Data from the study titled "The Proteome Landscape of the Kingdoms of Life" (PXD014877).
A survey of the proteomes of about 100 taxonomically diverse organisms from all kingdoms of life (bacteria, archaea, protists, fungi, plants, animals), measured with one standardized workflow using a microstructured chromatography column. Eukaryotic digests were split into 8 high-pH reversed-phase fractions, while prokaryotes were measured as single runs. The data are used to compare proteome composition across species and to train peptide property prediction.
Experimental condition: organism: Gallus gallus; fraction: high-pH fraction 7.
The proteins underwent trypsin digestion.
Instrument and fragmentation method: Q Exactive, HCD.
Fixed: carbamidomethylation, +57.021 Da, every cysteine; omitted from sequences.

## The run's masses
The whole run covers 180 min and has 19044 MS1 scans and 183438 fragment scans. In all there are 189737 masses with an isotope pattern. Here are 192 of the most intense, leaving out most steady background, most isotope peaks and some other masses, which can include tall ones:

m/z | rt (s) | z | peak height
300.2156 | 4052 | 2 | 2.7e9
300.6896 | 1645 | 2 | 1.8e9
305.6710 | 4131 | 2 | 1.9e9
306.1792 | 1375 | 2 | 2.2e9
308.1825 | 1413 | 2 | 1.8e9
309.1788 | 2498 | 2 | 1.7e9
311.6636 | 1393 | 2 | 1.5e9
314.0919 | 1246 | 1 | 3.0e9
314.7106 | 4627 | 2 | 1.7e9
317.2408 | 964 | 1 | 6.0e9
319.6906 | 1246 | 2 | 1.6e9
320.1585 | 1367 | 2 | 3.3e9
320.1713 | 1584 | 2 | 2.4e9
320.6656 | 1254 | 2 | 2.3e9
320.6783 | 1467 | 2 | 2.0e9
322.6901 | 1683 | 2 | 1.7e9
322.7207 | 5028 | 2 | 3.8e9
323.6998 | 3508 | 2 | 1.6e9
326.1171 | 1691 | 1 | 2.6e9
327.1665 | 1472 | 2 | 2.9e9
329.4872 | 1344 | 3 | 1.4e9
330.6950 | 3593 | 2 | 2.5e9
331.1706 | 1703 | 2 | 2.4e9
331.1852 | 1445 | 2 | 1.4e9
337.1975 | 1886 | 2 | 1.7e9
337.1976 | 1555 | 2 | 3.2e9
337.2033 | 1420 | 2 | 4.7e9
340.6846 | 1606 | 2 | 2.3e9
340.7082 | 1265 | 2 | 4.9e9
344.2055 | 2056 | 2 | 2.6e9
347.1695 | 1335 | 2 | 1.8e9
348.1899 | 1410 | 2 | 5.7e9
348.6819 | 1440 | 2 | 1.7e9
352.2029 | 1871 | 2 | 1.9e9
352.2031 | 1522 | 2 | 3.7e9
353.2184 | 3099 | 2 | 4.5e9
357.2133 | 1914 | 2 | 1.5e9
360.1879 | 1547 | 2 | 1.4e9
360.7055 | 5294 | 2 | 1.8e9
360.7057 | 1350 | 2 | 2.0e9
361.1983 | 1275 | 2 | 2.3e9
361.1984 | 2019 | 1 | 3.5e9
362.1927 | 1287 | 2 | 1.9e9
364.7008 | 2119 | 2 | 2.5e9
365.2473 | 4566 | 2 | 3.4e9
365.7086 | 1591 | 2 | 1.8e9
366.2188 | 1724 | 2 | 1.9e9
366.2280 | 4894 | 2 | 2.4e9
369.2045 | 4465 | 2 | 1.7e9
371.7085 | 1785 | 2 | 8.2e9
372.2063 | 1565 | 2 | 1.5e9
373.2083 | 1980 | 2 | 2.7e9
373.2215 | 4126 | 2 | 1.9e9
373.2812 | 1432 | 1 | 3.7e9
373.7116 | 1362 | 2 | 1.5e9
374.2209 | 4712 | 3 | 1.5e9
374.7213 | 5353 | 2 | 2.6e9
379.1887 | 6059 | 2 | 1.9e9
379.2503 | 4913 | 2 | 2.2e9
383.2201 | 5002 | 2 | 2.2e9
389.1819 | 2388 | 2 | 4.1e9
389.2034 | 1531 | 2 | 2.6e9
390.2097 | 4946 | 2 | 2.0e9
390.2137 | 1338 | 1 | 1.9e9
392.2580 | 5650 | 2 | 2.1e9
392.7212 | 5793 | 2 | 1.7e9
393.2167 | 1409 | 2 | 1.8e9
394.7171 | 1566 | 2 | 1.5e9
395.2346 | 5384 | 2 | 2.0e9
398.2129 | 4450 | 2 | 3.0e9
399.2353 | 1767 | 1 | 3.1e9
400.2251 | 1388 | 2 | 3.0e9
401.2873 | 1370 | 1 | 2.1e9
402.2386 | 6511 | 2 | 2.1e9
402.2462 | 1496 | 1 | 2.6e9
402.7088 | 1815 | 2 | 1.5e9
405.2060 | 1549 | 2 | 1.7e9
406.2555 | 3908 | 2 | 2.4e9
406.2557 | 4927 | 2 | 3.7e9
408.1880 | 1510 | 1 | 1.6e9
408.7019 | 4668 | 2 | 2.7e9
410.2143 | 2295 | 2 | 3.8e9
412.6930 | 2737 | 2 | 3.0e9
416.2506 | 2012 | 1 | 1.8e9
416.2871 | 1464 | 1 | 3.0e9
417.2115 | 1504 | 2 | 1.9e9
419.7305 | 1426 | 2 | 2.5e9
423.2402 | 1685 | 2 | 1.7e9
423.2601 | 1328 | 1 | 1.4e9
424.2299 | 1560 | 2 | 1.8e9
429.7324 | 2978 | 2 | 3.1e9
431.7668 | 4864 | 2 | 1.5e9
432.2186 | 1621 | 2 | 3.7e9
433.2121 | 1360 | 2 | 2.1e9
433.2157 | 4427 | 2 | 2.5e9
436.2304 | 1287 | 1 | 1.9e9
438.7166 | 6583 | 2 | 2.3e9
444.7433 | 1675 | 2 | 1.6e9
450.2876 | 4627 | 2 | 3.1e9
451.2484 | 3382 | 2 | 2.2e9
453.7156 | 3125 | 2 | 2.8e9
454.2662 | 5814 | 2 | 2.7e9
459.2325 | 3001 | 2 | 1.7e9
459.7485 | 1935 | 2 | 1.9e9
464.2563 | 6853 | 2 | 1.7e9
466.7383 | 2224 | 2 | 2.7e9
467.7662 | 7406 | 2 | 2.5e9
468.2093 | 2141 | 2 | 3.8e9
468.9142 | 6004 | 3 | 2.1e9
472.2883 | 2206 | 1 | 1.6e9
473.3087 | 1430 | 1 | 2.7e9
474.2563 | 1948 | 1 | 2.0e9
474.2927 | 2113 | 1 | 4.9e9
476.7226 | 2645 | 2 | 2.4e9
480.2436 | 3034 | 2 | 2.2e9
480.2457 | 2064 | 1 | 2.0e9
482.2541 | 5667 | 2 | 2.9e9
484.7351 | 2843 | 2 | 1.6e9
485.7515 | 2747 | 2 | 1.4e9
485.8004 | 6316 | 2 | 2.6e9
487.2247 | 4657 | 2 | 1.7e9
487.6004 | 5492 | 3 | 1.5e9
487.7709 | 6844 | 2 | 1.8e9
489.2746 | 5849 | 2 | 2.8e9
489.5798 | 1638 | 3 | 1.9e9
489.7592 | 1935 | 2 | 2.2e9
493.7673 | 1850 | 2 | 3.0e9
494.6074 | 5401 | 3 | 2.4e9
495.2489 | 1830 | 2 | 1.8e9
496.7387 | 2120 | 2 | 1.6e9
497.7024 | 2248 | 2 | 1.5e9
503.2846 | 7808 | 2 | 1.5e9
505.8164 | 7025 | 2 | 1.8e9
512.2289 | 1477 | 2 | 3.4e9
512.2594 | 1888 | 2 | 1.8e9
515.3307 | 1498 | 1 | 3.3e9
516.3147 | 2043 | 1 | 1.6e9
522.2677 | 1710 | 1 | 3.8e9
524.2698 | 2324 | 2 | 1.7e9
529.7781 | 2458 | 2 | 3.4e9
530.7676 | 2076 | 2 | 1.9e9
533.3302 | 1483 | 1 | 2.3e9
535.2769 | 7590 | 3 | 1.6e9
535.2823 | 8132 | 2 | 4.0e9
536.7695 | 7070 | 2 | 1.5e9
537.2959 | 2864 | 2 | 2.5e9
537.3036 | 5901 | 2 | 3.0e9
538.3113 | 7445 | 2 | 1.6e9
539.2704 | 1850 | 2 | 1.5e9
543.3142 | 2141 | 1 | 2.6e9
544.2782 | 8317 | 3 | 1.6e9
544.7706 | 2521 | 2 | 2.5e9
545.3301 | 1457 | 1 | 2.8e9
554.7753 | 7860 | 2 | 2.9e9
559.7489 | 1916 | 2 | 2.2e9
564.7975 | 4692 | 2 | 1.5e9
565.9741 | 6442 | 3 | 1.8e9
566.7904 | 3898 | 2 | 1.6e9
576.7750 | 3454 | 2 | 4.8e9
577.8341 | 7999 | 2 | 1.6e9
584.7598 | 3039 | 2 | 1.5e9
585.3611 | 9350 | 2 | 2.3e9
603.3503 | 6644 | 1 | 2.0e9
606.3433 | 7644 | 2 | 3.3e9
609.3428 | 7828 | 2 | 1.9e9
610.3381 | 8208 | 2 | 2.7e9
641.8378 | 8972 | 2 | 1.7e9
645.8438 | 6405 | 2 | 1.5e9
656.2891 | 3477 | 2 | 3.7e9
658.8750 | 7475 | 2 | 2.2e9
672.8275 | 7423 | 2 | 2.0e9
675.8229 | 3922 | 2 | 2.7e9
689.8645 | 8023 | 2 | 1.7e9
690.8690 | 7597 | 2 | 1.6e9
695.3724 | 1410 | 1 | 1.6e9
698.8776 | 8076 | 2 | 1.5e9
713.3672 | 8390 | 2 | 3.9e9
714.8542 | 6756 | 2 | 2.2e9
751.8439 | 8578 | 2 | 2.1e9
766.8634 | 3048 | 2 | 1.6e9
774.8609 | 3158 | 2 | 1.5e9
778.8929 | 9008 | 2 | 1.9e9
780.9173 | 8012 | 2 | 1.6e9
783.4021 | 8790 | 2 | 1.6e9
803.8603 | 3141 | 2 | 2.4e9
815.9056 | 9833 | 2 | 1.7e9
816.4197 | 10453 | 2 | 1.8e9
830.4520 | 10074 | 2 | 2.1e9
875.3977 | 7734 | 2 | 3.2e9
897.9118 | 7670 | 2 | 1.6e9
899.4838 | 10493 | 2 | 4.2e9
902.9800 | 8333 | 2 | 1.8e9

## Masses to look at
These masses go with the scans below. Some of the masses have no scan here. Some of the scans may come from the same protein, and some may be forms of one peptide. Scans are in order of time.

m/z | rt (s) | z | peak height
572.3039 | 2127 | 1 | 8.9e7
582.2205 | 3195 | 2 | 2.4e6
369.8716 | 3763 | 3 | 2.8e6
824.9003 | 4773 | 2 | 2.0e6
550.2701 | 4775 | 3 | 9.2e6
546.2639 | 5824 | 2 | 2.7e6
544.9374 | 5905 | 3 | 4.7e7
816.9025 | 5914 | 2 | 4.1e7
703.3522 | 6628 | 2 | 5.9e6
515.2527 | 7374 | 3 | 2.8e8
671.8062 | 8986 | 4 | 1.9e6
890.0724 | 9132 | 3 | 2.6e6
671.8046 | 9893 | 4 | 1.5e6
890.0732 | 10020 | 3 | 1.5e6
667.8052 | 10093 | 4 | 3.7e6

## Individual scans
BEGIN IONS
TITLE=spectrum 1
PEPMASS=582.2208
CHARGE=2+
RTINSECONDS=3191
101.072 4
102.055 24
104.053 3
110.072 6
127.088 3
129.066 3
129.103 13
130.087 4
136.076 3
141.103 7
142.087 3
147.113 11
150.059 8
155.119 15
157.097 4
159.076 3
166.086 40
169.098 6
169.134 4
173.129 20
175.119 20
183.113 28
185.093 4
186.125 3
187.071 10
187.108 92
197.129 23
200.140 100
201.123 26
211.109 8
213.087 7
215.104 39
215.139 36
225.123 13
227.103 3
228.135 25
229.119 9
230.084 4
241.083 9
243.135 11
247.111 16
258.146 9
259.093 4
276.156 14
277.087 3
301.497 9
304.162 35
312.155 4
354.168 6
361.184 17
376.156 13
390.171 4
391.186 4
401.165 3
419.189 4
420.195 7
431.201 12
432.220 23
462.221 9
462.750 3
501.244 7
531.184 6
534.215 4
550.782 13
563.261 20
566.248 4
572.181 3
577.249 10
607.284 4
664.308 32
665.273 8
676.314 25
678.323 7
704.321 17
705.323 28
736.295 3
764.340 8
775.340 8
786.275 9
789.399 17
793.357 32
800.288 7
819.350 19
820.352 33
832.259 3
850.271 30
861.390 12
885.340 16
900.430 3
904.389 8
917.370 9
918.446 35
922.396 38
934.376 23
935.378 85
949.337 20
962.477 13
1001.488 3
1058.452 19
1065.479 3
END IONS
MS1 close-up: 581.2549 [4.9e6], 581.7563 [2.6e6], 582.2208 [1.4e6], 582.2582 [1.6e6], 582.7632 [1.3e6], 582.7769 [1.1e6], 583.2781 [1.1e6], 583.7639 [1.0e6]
Interpreted peaks: {"150.059": "y1", "531.184": "y4", "850.271": "y7", "949.337": "y8", "215.104": "b2", "885.340": "b8", "786.275": "y7-CH4SO", "832.259": "y7-H2O", "187.108": "a2", "102.055": "Imm-E", "104.053": "Imm-M", "110.072": "Imm-H"}
Possible sequences:
  DVVGM(+15.99)DHDEM (toss-up)
Protein: 6-phosphogluconate dehydrogenase, decarboxylating (PGD, A0A8V0YZ27), if the peptide is right

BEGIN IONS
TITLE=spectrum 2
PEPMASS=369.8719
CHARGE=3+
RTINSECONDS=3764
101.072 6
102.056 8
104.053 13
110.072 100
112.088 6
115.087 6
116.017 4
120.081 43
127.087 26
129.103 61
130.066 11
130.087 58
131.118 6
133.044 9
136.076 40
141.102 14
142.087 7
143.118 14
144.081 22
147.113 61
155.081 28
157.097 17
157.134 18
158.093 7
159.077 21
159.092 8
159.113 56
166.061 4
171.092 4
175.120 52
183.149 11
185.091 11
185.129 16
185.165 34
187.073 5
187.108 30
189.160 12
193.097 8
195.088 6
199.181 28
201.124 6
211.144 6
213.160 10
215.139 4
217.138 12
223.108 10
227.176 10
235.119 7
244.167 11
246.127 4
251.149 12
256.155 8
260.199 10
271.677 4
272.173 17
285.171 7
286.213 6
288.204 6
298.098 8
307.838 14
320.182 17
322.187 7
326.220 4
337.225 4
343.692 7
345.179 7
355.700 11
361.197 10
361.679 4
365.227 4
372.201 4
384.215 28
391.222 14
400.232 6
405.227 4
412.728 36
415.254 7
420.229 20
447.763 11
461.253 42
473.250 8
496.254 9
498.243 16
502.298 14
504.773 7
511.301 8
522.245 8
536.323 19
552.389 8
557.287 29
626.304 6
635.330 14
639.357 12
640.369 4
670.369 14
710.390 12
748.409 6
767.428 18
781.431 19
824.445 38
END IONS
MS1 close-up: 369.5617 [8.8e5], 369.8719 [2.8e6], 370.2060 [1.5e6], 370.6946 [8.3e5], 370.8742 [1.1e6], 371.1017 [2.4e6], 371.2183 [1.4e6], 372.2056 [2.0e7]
Interpreted peaks: {"147.113": "y1", "260.199": "y2", "420.229": "y3", "557.287": "y4", "670.369": "y5", "767.428": "y6", "384.215": "y6 2+", "824.445": "y7", "412.728": "y7 2+", "461.253": "y8 2+", "307.838": "y8 3+", "504.773": "y9 2+", "187.108": "b2", "129.103": "y1-H2O", "130.087": "y1-NH3", "496.254": "y9-NH3 2+", "159.113": "a2", "405.227": "internal GPLH", "110.072": "Imm-H", "133.044": "Imm-C(cam)"}
Possible sequences:
  VSPGPLHCLK (near certain)
Protein: Solute carrier family 25 member 36 (SLC25A36, Q5ZKP7)

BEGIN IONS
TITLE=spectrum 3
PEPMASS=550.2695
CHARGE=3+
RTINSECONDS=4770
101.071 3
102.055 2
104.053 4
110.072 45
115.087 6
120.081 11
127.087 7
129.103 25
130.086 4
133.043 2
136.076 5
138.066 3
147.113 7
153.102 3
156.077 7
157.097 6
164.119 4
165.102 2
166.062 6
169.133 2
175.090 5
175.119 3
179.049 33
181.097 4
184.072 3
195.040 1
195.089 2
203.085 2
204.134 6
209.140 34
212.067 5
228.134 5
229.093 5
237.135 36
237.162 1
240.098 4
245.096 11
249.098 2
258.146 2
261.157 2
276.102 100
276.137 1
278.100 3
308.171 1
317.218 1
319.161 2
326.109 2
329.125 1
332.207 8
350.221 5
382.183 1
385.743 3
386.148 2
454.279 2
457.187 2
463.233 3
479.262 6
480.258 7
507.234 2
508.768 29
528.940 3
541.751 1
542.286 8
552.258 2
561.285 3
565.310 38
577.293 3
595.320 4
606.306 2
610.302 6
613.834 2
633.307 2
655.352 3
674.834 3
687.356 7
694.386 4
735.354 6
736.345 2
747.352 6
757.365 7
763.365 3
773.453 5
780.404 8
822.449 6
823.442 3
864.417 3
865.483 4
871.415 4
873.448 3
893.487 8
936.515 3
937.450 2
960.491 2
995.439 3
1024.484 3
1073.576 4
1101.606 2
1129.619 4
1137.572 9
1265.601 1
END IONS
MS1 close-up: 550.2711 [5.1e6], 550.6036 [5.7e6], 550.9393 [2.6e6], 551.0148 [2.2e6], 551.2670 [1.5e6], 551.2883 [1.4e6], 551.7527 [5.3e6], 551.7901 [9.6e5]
Interpreted peaks: {"179.049": "y1", "276.102": "y2", "237.135": "b2", "350.221": "b3", "595.320": "b6", "694.386": "b7", "822.449": "b8", "480.258": "b9 2+", "508.768": "b10 2+", "1129.619": "b11", "565.310": "b11 2+", "613.834": "b12 2+", "687.356": "b13 2+", "332.207": "b3-H2O", "209.140": "a2", "528.940": "p-CH4SO 3+", "129.103": "internal GV-CO", "157.097": "internal GV", "195.089": "internal HG", "228.134": "internal VQ", "245.096": "internal PM(+15.99)", "258.146": "internal TGV", "308.171": "internal HGI", "101.071": "Imm-Q", "104.053": "Imm-M", "110.072": "Imm-H", "133.043": "Imm-C(cam)"}
Possible sequences:
  HVISTGVQHGIPM(+15.99)PC (near certain)
Protein: 6-phosphogluconate dehydrogenase, decarboxylating (PGD, A0A8V0YZ27)

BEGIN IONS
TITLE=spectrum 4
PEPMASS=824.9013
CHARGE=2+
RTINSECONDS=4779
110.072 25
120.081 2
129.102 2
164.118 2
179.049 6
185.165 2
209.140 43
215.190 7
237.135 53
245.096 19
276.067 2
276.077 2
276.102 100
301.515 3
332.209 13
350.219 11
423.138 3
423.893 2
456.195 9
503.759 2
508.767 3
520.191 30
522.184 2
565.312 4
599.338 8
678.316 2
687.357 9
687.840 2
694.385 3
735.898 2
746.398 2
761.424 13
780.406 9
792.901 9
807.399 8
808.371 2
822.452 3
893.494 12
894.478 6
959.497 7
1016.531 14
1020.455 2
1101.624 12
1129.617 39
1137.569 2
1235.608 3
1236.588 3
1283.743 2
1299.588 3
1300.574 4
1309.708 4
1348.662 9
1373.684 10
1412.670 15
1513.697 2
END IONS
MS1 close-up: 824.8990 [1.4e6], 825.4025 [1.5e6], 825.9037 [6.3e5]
Same neutral mass as scan 3, in a different charge state and at about the same time. The peaks in common include scan 3's b7, b8, b10 2+, b11, b11 2+, b13 2+, y1 and y2.
Interpreted peaks: {"179.049": "y1", "276.102": "y2", "423.138": "y3", "520.191": "y4", "1299.588": "y12", "1412.670": "y13", "237.135": "b2", "350.219": "b3", "694.385": "b7", "822.452": "b8", "1016.531": "b10", "508.767": "b10 2+", "1129.617": "b11", "565.312": "b11 2+", "687.357": "b13 2+", "456.195": "y4-CH4SO", "332.209": "b3-H2O", "1309.708": "b13-CH4SO", "209.140": "a2", "1101.624": "a11", "792.901": "p-CH4SO 2+", "245.096": "internal PM(+15.99)", "110.072": "Imm-H"}
Possible sequences:
  HVISTGVQHGIPM(+15.99)PC (near certain)
Protein: 6-phosphogluconate dehydrogenase, decarboxylating (PGD, A0A8V0YZ27)

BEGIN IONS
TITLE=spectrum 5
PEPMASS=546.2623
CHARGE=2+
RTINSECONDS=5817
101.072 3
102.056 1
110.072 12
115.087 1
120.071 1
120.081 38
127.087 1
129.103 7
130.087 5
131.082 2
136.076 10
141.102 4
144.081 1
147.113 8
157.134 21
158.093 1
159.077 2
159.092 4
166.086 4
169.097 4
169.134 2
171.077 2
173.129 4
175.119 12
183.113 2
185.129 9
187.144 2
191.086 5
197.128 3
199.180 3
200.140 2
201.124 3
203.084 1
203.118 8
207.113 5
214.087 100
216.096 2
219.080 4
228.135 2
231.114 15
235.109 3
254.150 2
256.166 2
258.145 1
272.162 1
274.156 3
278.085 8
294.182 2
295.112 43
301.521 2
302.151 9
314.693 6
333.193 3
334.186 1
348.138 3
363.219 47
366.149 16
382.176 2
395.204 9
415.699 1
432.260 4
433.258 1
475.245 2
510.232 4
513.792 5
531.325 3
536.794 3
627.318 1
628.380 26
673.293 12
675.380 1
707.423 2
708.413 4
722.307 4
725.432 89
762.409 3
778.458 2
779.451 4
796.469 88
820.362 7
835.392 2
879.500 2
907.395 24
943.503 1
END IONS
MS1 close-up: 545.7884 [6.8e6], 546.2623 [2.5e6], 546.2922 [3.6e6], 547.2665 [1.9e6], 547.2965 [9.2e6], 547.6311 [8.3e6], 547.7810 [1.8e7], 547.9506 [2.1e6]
Interpreted peaks: {"175.119": "y1", "395.204": "y3", "510.232": "y4", "673.293": "y5", "820.362": "y6", "907.395": "y7", "185.129": "b2", "272.162": "b3", "158.093": "y1-NH3", "254.150": "b3-H2O", "157.134": "a2", "120.081": "Imm-F", "136.076": "Imm-Y"}
Possible sequences:
  ALSFYDGYR (very likely)
Protein: 6-phosphogluconate dehydrogenase, decarboxylating (PGD, A0A8V0YZ27) (or a close relative)

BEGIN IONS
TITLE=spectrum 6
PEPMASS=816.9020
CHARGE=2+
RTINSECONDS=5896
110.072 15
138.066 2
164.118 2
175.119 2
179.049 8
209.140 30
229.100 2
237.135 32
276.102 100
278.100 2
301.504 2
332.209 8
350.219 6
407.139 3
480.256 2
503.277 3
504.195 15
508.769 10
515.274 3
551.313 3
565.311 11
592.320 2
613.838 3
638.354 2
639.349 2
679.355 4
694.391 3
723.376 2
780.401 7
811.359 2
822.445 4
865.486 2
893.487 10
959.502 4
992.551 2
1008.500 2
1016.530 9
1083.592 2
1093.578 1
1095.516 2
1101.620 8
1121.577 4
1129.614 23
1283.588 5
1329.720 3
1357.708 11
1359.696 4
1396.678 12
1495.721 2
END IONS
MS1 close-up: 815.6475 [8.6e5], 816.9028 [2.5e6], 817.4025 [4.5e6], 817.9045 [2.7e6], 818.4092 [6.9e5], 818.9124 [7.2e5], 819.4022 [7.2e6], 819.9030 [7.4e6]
Relative to scan 3, the neutral mass is about 16.00 Da lighter. The peaks in common include that scan's b8, b9 2+, b10 2+, b11, b11 2+, b12 2+, y1 and y2. Shifted by that mass, divided by the ion's charge: scan 3's b13 2+ to 679.355.
Interpreted peaks: {"179.049": "y1", "276.102": "y2", "407.139": "y3", "504.195": "y4", "811.359": "y7", "1095.516": "y10", "1283.588": "y12", "1396.678": "y13", "237.135": "b2", "350.219": "b3", "694.391": "b7", "822.445": "b8", "959.502": "b9", "480.256": "b9 2+", "1016.530": "b10", "508.769": "b10 2+", "1129.614": "b11", "565.311": "b11 2+", "613.838": "b12 2+", "1357.708": "b13", "679.355": "b13 2+", "332.209": "b3-H2O", "209.140": "a2", "1101.620": "a11", "1329.720": "a13", "229.100": "internal PM", "110.072": "Imm-H"}
Possible sequences:
  HVISTGVQHGIPMPC (near certain)
Protein: 6-phosphogluconate dehydrogenase, decarboxylating (PGD, A0A8V0YZ27)

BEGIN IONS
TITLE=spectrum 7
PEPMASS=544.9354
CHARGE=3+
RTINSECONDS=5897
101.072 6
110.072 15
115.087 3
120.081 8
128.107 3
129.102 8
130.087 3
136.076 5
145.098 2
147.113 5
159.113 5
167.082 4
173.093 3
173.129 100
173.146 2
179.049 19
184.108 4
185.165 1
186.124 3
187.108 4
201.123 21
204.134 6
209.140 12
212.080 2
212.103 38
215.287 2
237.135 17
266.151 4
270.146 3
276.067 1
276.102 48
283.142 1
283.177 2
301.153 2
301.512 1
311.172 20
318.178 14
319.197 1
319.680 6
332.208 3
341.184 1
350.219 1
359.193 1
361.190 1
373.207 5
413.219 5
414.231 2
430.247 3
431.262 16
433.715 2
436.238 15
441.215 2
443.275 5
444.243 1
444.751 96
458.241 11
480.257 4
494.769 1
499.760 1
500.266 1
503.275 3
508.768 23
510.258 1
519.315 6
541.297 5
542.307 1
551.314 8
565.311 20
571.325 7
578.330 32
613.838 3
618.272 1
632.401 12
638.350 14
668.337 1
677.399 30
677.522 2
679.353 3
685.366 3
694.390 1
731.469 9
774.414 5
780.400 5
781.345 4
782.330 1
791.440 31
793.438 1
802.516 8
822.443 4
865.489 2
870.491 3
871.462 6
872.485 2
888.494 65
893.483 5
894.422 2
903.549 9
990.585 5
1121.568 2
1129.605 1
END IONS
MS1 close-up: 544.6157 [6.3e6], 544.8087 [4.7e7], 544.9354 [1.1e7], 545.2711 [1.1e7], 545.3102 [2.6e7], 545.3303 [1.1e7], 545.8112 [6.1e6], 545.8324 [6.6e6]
Same neutral mass as scan 6, at another charge and at about the same time. The peaks in common include that scan's b9 2+, b10 2+, b11, b11 2+, b12 2+, b13 2+, y1 and y2.
Interpreted peaks: {"179.049": "y1", "276.102": "y2", "237.135": "b2", "350.219": "b3", "694.390": "b7", "822.443": "b8", "480.257": "b9 2+", "508.768": "b10 2+", "1129.605": "b11", "565.311": "b11 2+", "613.838": "b12 2+", "679.353": "b13 2+", "332.208": "b3-H2O", "499.760": "b10-H2O 2+", "209.140": "a2", "101.072": "Imm-Q", "110.072": "Imm-H", "500.266": "b10-H2O 2+ isotope"}
Possible sequences:
  HVISTGVQHGIPMPC (near certain)
Protein: 6-phosphogluconate dehydrogenase, decarboxylating (PGD, A0A8V0YZ27)

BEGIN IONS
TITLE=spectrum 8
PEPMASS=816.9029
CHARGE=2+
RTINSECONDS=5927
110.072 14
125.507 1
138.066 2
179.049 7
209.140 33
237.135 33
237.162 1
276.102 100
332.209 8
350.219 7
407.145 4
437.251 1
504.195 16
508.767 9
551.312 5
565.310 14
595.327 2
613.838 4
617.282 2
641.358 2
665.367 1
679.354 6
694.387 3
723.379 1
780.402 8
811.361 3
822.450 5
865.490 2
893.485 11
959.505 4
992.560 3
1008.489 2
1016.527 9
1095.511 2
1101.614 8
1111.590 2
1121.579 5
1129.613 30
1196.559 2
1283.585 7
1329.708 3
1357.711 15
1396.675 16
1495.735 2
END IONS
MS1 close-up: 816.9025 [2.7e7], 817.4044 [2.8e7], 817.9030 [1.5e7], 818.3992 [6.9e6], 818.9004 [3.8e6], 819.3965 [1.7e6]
The same precursor as scan 6. Shared peaks include that scan's y1, y2, y3, y4, y7, y10, y12 and y13.
Interpreted peaks: {"179.049": "y1", "276.102": "y2", "407.145": "y3", "504.195": "y4", "617.282": "y5", "811.361": "y7", "1095.511": "y10", "1196.559": "y11", "1283.585": "y12", "1396.675": "y13", "1495.735": "y14", "237.135": "b2", "350.219": "b3", "437.251": "b4", "595.327": "b6", "694.387": "b7", "822.450": "b8", "959.505": "b9", "1016.527": "b10", "508.767": "b10 2+", "1129.613": "b11", "565.310": "b11 2+", "613.838": "b12 2+", "1357.711": "b13", "679.354": "b13 2+", "332.209": "b3-H2O", "1111.590": "b11-H2O", "209.140": "a2", "1101.614": "a11", "1329.708": "a13", "110.072": "Imm-H"}
Possible sequences:
  HVISTGVQHGIPMPC (near certain)
Protein: 6-phosphogluconate dehydrogenase, decarboxylating (PGD, A0A8V0YZ27)

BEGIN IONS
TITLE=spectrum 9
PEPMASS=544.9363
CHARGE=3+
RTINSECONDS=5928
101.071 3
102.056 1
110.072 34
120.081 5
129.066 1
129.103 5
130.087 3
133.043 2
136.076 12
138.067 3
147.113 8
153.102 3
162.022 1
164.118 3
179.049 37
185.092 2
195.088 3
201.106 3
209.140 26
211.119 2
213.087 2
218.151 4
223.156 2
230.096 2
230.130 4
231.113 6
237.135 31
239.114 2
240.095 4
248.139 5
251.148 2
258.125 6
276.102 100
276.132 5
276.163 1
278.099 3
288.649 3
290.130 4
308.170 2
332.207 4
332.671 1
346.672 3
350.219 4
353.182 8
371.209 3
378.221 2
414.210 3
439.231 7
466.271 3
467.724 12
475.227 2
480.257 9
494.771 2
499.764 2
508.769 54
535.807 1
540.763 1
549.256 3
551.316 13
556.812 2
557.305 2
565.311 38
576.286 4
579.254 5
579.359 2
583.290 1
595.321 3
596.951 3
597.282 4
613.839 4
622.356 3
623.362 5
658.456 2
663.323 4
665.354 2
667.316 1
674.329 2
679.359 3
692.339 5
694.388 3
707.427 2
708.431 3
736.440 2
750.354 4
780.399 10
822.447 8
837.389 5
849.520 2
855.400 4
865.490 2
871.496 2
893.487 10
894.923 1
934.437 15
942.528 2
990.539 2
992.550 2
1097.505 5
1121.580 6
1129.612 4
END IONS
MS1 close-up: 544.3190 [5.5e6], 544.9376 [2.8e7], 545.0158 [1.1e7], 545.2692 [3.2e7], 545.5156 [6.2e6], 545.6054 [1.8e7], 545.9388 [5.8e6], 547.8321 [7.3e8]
Same neutral mass as scan 6, at another charge. Shared peaks include scan 6's b9 2+, b10 2+, b11, b11 2+, b12 2+, b13 2+, y1 and y2.
Interpreted peaks: {"179.049": "y1", "276.102": "y2", "237.135": "b2", "350.219": "b3", "595.321": "b6", "694.388": "b7", "822.447": "b8", "480.257": "b9 2+", "508.769": "b10 2+", "1129.612": "b11", "565.311": "b11 2+", "613.839": "b12 2+", "679.359": "b13 2+", "332.207": "b3-H2O", "499.764": "b10-H2O 2+", "209.140": "a2", "195.088": "internal HG", "308.170": "internal HGI", "101.071": "Imm-Q", "110.072": "Imm-H", "133.043": "Imm-C(cam)"}
Possible sequences:
  HVISTGVQHGIPMPC (near certain)
Protein: 6-phosphogluconate dehydrogenase, decarboxylating (PGD, A0A8V0YZ27)

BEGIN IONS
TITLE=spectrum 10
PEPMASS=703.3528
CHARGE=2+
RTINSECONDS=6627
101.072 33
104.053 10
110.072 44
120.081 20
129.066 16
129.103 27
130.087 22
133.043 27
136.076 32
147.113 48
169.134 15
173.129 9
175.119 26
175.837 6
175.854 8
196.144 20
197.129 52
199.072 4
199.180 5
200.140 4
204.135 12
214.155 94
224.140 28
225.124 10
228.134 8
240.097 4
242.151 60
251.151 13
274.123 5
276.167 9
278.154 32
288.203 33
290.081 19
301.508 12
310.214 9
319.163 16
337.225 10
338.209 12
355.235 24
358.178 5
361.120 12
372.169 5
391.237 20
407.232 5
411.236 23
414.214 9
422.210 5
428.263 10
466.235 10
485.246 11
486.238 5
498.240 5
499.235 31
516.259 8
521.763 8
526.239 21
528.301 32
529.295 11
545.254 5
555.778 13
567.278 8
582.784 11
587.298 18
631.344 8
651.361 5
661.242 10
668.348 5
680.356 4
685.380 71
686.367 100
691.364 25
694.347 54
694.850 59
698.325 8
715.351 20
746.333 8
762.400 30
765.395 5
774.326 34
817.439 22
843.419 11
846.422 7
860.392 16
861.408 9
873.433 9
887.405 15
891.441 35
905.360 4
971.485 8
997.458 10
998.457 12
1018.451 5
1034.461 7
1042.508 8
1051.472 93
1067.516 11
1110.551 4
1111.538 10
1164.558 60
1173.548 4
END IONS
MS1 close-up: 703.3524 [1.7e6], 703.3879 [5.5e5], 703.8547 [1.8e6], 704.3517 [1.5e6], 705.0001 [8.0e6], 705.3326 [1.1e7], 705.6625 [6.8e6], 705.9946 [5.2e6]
Interpreted peaks: {"147.113": "y1", "278.154": "y2", "391.237": "y3", "528.301": "y4", "691.364": "y5", "762.400": "y6", "891.441": "y7", "1051.472": "y8", "526.239": "y8 2+", "1164.558": "y9", "582.784": "y9 2+", "242.151": "b2", "355.235": "b3", "715.351": "b6", "129.103": "y1-H2O", "130.087": "y1-NH3", "873.433": "y7-H2O", "224.140": "b2-H2O", "225.124": "b2-NH3", "337.225": "b3-H2O", "338.209": "b3-NH3", "498.240": "b4-NH3", "698.325": "b6-NH3", "860.392": "b7-H2O", "997.458": "b8-H2O", "499.235": "b8-H2O 2+", "1110.551": "b9-H2O", "555.778": "b9-H2O 2+", "101.072": "a1", "214.155": "a2", "694.347": "p-H2O 2+", "251.151": "internal HL", "274.123": "internal IC", "290.081": "internal CE", "361.120": "internal CEA", "372.169": "internal AYH", "414.214": "internal YHL", "545.254": "internal YHLM", "104.053": "Imm-M", "110.072": "Imm-H", "133.043": "Imm-C(cam)", "136.076": "Imm-Y", "694.850": "p-H2O 2+ isotope", "998.457": "b8-H2O isotope"}
Possible sequences:
  QLICEAYHLMK (likely)
  QLICEAYHIMK (long shot)
Protein: 6-phosphogluconate dehydrogenase, decarboxylating (PGD, A0A8V0YZ27)

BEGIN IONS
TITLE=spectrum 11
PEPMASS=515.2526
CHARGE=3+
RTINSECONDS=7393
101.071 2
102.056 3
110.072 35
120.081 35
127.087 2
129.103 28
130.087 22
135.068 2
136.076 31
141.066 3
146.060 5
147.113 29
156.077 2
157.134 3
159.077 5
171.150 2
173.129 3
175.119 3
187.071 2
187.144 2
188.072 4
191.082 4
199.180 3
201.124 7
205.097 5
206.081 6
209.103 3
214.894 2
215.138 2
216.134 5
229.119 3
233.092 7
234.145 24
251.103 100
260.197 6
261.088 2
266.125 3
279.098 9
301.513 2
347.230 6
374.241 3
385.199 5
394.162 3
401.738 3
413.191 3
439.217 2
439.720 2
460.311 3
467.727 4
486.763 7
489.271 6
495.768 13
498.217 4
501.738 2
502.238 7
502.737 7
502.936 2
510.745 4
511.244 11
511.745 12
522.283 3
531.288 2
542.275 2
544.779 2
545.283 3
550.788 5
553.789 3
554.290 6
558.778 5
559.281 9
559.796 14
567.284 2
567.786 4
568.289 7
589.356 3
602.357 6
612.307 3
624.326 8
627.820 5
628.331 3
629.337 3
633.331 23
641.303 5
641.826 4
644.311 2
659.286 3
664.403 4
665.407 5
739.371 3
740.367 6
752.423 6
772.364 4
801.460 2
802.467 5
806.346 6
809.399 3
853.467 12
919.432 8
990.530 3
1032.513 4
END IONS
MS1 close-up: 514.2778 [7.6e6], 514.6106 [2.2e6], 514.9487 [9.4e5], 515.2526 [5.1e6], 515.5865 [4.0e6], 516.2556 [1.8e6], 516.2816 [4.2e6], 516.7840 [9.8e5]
Interpreted peaks: {"147.113": "y1", "234.145": "y2", "347.230": "y3", "460.311": "y4", "589.356": "y5", "752.423": "y6", "853.467": "y7", "990.530": "y8", "495.768": "y8 2+", "531.288": "y9 2+", "559.796": "y10 2+", "633.331": "y11 2+", "279.098": "b2", "129.103": "y1-H2O", "130.087": "y1-NH3", "216.134": "y2-H2O", "486.763": "y8-H2O 2+", "522.283": "y9-H2O 2+", "550.788": "y10-H2O 2+", "624.326": "y11-H2O 2+", "261.088": "b2-H2O", "251.103": "a2", "173.129": "internal LS-CO", "201.124": "internal LS", "205.097": "internal FG", "209.103": "internal AH", "266.125": "internal GAH", "394.162": "internal TYE", "413.191": "internal FGAH", "102.056": "Imm-E", "110.072": "Imm-H", "120.081": "Imm-F", "136.076": "Imm-Y"}
Possible sequences:
  DYFGAHTYELLSK (near certain)
Protein: 6-phosphogluconate dehydrogenase, decarboxylating (PGD, A0A8V0YZ27)

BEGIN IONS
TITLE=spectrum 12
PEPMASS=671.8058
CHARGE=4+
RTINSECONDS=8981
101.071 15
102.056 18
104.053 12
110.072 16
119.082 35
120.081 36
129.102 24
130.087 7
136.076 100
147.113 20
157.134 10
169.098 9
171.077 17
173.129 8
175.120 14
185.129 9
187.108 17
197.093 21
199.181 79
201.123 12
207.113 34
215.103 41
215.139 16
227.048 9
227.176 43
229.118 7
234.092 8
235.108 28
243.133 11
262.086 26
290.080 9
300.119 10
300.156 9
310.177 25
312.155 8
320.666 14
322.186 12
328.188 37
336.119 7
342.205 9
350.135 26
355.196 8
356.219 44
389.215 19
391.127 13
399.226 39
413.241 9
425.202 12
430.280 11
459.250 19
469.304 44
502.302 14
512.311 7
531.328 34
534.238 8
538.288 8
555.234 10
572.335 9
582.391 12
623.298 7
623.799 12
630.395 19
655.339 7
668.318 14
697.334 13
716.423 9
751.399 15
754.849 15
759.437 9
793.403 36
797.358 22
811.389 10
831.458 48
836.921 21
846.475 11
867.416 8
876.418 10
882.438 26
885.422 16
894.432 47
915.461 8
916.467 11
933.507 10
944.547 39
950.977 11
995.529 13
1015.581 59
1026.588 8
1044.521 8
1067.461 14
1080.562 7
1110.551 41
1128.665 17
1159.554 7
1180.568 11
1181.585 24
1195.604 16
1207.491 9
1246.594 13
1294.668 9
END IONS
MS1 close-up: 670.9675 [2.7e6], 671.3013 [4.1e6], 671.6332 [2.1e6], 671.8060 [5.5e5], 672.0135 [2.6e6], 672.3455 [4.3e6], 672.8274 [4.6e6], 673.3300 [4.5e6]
Interpreted peaks: {"147.113": "y1", "1067.461": "y8", "534.238": "y8 2+", "1180.568": "y9", "555.234": "b5", "668.318": "b6", "797.358": "b7", "129.102": "y1-H2O", "130.087": "y1-NH3", "101.071": "Imm-Q", "102.056": "Imm-E", "104.053": "Imm-M", "110.072": "Imm-H", "136.076": "Imm-Y"}
Possible sequences:
  M(+15.99)VHNGIEYGDMQLICEAYHLM(+15.99)K (very likely)
Protein: 6-phosphogluconate dehydrogenase, decarboxylating (PGD, A0A8V0YZ27)

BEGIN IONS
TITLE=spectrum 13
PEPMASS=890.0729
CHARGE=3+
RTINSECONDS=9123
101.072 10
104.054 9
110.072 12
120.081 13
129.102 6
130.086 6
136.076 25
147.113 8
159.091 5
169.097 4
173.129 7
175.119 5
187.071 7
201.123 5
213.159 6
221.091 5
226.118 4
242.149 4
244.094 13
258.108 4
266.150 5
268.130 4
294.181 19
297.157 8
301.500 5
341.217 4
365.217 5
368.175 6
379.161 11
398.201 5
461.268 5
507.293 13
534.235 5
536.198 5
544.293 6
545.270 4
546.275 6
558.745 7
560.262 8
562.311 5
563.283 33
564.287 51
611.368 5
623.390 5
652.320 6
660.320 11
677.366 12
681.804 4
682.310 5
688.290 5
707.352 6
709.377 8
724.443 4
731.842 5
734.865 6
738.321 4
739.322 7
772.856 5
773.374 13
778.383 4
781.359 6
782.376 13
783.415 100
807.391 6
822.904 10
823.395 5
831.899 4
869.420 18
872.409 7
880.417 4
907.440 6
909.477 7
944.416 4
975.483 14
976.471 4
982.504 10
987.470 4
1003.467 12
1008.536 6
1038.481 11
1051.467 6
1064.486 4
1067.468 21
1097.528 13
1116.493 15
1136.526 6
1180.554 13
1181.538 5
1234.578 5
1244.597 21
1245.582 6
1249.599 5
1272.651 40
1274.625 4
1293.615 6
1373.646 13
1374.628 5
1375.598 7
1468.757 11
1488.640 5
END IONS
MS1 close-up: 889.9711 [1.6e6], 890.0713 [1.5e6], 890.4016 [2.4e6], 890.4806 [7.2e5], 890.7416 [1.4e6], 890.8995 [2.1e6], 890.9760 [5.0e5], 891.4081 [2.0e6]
Compared with scan 12, this peptide measures about 16.00 Da lighter. Shared peaks include that scan's y1, y8, y8 2+ and y9. Shifted by that mass: scan 12's b6 to 652.320, b7 to 781.359.
Interpreted peaks: {"147.113": "y1", "544.293": "y4", "707.352": "y5", "778.383": "y6", "907.440": "y7", "1067.468": "y8", "534.235": "y8 2+", "1180.554": "y9", "1293.615": "y10", "368.175": "b3", "652.320": "b6", "781.359": "b7", "944.416": "b8", "1116.493": "b10", "558.745": "b10 2+", "1375.598": "b12", "688.290": "b12 2+", "1488.640": "b13", "129.102": "y1-H2O", "130.086": "y1-NH3", "1003.467": "y8-CH4SO", "101.072": "Imm-Q", "104.054": "Imm-M", "110.072": "Imm-H", "136.076": "Imm-Y"}
Possible sequences:
  MVHNGIEYGDMQLICEAYHLM(+15.99)K (very likely)
Protein: 6-phosphogluconate dehydrogenase, decarboxylating (PGD, A0A8V0YZ27)
Further peaks fit a co-eluting peptide: DAGYEFDICFTSVQK, charge 2, m/z 890.40; its peaks: b2 187.071, b3 244.094, y4 461.268, b5 536.198, y7 869.420, y8 982.504, y9 1097.528, y10 1244.597, y11 1373.646

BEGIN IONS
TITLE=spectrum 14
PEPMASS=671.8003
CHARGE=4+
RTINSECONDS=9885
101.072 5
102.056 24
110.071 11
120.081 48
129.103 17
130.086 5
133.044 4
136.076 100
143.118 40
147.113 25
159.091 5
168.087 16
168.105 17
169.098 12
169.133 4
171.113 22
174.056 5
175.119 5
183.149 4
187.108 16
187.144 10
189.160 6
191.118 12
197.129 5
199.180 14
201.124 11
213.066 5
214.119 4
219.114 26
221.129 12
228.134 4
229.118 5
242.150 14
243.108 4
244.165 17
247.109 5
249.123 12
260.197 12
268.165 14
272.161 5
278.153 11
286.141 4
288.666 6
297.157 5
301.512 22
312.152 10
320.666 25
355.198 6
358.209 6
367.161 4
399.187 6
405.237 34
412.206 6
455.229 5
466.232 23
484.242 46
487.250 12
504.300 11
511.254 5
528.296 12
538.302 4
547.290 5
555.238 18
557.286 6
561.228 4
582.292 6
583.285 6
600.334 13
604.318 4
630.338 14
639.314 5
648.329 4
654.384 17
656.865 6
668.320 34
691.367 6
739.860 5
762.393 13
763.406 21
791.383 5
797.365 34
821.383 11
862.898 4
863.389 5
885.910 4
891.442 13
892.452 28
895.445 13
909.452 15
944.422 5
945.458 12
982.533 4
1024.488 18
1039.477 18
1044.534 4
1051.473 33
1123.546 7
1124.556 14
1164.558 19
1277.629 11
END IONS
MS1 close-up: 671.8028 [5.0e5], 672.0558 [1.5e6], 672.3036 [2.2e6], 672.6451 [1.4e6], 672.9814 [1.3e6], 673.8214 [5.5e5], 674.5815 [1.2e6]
Same precursor as scan 12, but 15 min later. A modification may sit on another residue here, which would move the fragments between the two sites. Shared peaks include that scan's b5, b6, b7 and y1.
Interpreted peaks: {"147.113": "y1", "278.153": "y2", "528.296": "y4", "691.367": "y5", "762.393": "y6", "891.442": "y7", "1051.473": "y8", "1164.558": "y9", "1277.629": "y10", "639.314": "y10 2+", "862.898": "y14 2+", "944.422": "y15 2+", "247.109": "b2", "555.238": "b5", "668.320": "b6", "797.365": "b7", "399.187": "b7 2+", "129.103": "y1-H2O", "130.086": "y1-NH3", "604.318": "b6-CH4SO", "219.114": "a2", "101.072": "Imm-Q", "102.056": "Imm-E", "110.071": "Imm-H", "133.044": "Imm-C(cam)", "136.076": "Imm-Y"}
Possible sequences:
  M(+15.99)VHNGIEYGDM(+15.99)QLICEAYHLMK (very likely)
Protein: 6-phosphogluconate dehydrogenase, decarboxylating (PGD, A0A8V0YZ27)

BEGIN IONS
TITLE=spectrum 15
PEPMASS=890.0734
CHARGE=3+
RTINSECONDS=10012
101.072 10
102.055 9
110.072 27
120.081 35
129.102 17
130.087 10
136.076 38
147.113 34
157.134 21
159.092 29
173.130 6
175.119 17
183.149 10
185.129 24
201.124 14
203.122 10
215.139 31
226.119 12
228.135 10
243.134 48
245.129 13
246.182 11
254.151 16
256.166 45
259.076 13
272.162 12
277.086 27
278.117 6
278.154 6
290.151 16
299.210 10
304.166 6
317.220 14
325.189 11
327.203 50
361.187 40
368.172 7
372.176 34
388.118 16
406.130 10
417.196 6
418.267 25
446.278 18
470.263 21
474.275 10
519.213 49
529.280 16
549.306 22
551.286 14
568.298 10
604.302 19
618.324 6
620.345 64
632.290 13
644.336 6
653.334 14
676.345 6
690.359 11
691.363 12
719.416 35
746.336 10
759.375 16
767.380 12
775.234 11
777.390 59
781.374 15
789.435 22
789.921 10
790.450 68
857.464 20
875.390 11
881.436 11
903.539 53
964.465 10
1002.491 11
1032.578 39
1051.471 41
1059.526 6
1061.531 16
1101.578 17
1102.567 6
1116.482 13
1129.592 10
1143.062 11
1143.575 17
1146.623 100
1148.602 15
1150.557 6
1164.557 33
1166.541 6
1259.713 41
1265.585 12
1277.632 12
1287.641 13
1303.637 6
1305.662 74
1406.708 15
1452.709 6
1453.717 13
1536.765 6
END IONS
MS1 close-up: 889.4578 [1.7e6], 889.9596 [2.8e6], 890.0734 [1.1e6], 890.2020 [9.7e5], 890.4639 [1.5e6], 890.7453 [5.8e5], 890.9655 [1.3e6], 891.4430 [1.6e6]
Same precursor as scan 13, but 15 min later. A modification may sit on another residue here, which would move the fragments between the two sites. The peaks in common include scan 13's b3, b7, b10 and y1.
Interpreted peaks: {"147.113": "y1", "278.154": "y2", "691.363": "y5", "1051.471": "y8", "1164.557": "y9", "1277.632": "y10", "368.172": "b3", "781.374": "b7", "1116.482": "b10", "129.102": "y1-H2O", "130.087": "y1-NH3", "203.122": "a2", "101.072": "Imm-Q", "102.055": "Imm-E", "110.072": "Imm-H", "136.076": "Imm-Y"}
Possible sequences:
  MVHNGIEYGDM(+15.99)QLICEAYHLMK (very likely)
Protein: 6-phosphogluconate dehydrogenase, decarboxylating (PGD, A0A8V0YZ27)
Further peaks fit a co-eluting peptide: LEEM(+15.99)INELAVAMTAVK, charge 2, m/z 889.46; its peaks: b2 243.134, y2 246.182, y3 317.220, b3 372.176, y4 418.267, b4 519.213, y5 549.306, y6 620.345, y7 719.416, b6 746.336, y8 790.450, b7 875.390, y9 903.539, y10 1032.578, y11 1146.623, y12 1259.713

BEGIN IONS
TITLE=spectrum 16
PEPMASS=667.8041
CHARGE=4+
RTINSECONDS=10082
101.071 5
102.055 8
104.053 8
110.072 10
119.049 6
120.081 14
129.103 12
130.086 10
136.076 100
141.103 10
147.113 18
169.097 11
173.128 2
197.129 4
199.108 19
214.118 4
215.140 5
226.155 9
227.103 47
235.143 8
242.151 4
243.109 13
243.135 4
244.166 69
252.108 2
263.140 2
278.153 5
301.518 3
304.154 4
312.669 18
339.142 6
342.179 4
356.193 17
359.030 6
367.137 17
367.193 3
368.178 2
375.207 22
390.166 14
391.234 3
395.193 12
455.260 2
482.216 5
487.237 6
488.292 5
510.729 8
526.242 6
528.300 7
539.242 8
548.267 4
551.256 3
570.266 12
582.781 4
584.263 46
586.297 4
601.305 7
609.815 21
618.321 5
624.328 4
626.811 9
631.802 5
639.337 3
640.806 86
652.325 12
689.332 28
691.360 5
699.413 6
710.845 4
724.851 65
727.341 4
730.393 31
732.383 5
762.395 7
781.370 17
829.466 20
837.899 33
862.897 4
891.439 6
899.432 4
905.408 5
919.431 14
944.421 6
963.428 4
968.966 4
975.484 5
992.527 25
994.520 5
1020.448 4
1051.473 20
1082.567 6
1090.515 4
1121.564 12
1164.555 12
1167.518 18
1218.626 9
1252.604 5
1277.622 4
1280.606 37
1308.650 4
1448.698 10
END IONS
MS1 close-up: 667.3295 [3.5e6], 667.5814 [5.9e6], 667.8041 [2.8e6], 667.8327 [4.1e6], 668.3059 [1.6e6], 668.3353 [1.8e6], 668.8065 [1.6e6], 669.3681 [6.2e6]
The same neutral mass as scan 13, in a different charge state, but 16 min later. A modification may sit on another residue here, which would move the fragments between the two sites. The peaks in common include that scan's b3, b6, b7, b8 and y1.
Interpreted peaks: {"147.113": "y1", "278.153": "y2", "391.234": "y3", "528.300": "y4", "691.360": "y5", "762.395": "y6", "891.439": "y7", "1051.473": "y8", "526.242": "y8 2+", "1164.555": "y9", "582.781": "y9 2+", "1277.622": "y10", "862.897": "y14 2+", "368.178": "b3", "482.216": "b4", "539.242": "b5", "652.325": "b6", "781.370": "b7", "944.421": "b8", "129.103": "y1-H2O", "130.086": "y1-NH3", "624.328": "a6", "101.071": "Imm-Q", "102.055": "Imm-E", "104.053": "Imm-M", "110.072": "Imm-H", "136.076": "Imm-Y"}
Possible sequences:
  MVHNGIEYGDM(+15.99)QLICEAYHLMK (very likely)
Protein: 6-phosphogluconate dehydrogenase, decarboxylating (PGD, A0A8V0YZ27)

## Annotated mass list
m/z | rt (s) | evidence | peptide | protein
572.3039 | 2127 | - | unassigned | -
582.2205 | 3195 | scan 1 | DVVGM(+15.99)DHDEM (uncertain) | PGD, if the peptide is right
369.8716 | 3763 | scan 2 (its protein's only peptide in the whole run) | VSPGPLHCLK | SLC25A36 (rests on one peptide)
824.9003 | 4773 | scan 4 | HVISTGVQHGIPM(+15.99)PC | PGD
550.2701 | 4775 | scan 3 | HVISTGVQHGIPM(+15.99)PC | PGD
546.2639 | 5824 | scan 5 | ALSFYDGYR | PGD (or a close relative)
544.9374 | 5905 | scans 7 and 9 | HVISTGVQHGIPMPC | PGD
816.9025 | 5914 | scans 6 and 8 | HVISTGVQHGIPMPC | PGD
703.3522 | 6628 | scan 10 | QLICEAYHLMK (I or L uncertain) | PGD
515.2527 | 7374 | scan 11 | DYFGAHTYELLSK | PGD
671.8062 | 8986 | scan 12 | M(+15.99)VHNGIEYGDMQLICEAYHLM(+15.99)K | PGD
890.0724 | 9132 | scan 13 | MVHNGIEYGDMQLICEAYHLM(+15.99)K | PGD
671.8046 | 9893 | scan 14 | M(+15.99)VHNGIEYGDM(+15.99)QLICEAYHLMK | PGD
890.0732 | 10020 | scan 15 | MVHNGIEYGDM(+15.99)QLICEAYHLMK | PGD
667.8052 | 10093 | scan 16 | MVHNGIEYGDM(+15.99)QLICEAYHLMK | PGD

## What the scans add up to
- Scans 3, 4, 5, 6, 7, 8, 9, 10, 11, 12, 13, 14, 15 and 16: 5 peptides of 6-phosphogluconate dehydrogenase, decarboxylating (PGD, A0A8V0YZ27). These scans cover residues 243-264, 466-480, 484-492 and 506-518 of its 541 residues. 1 of the peptides could also come from a close relative. Scan 1 may belong here too.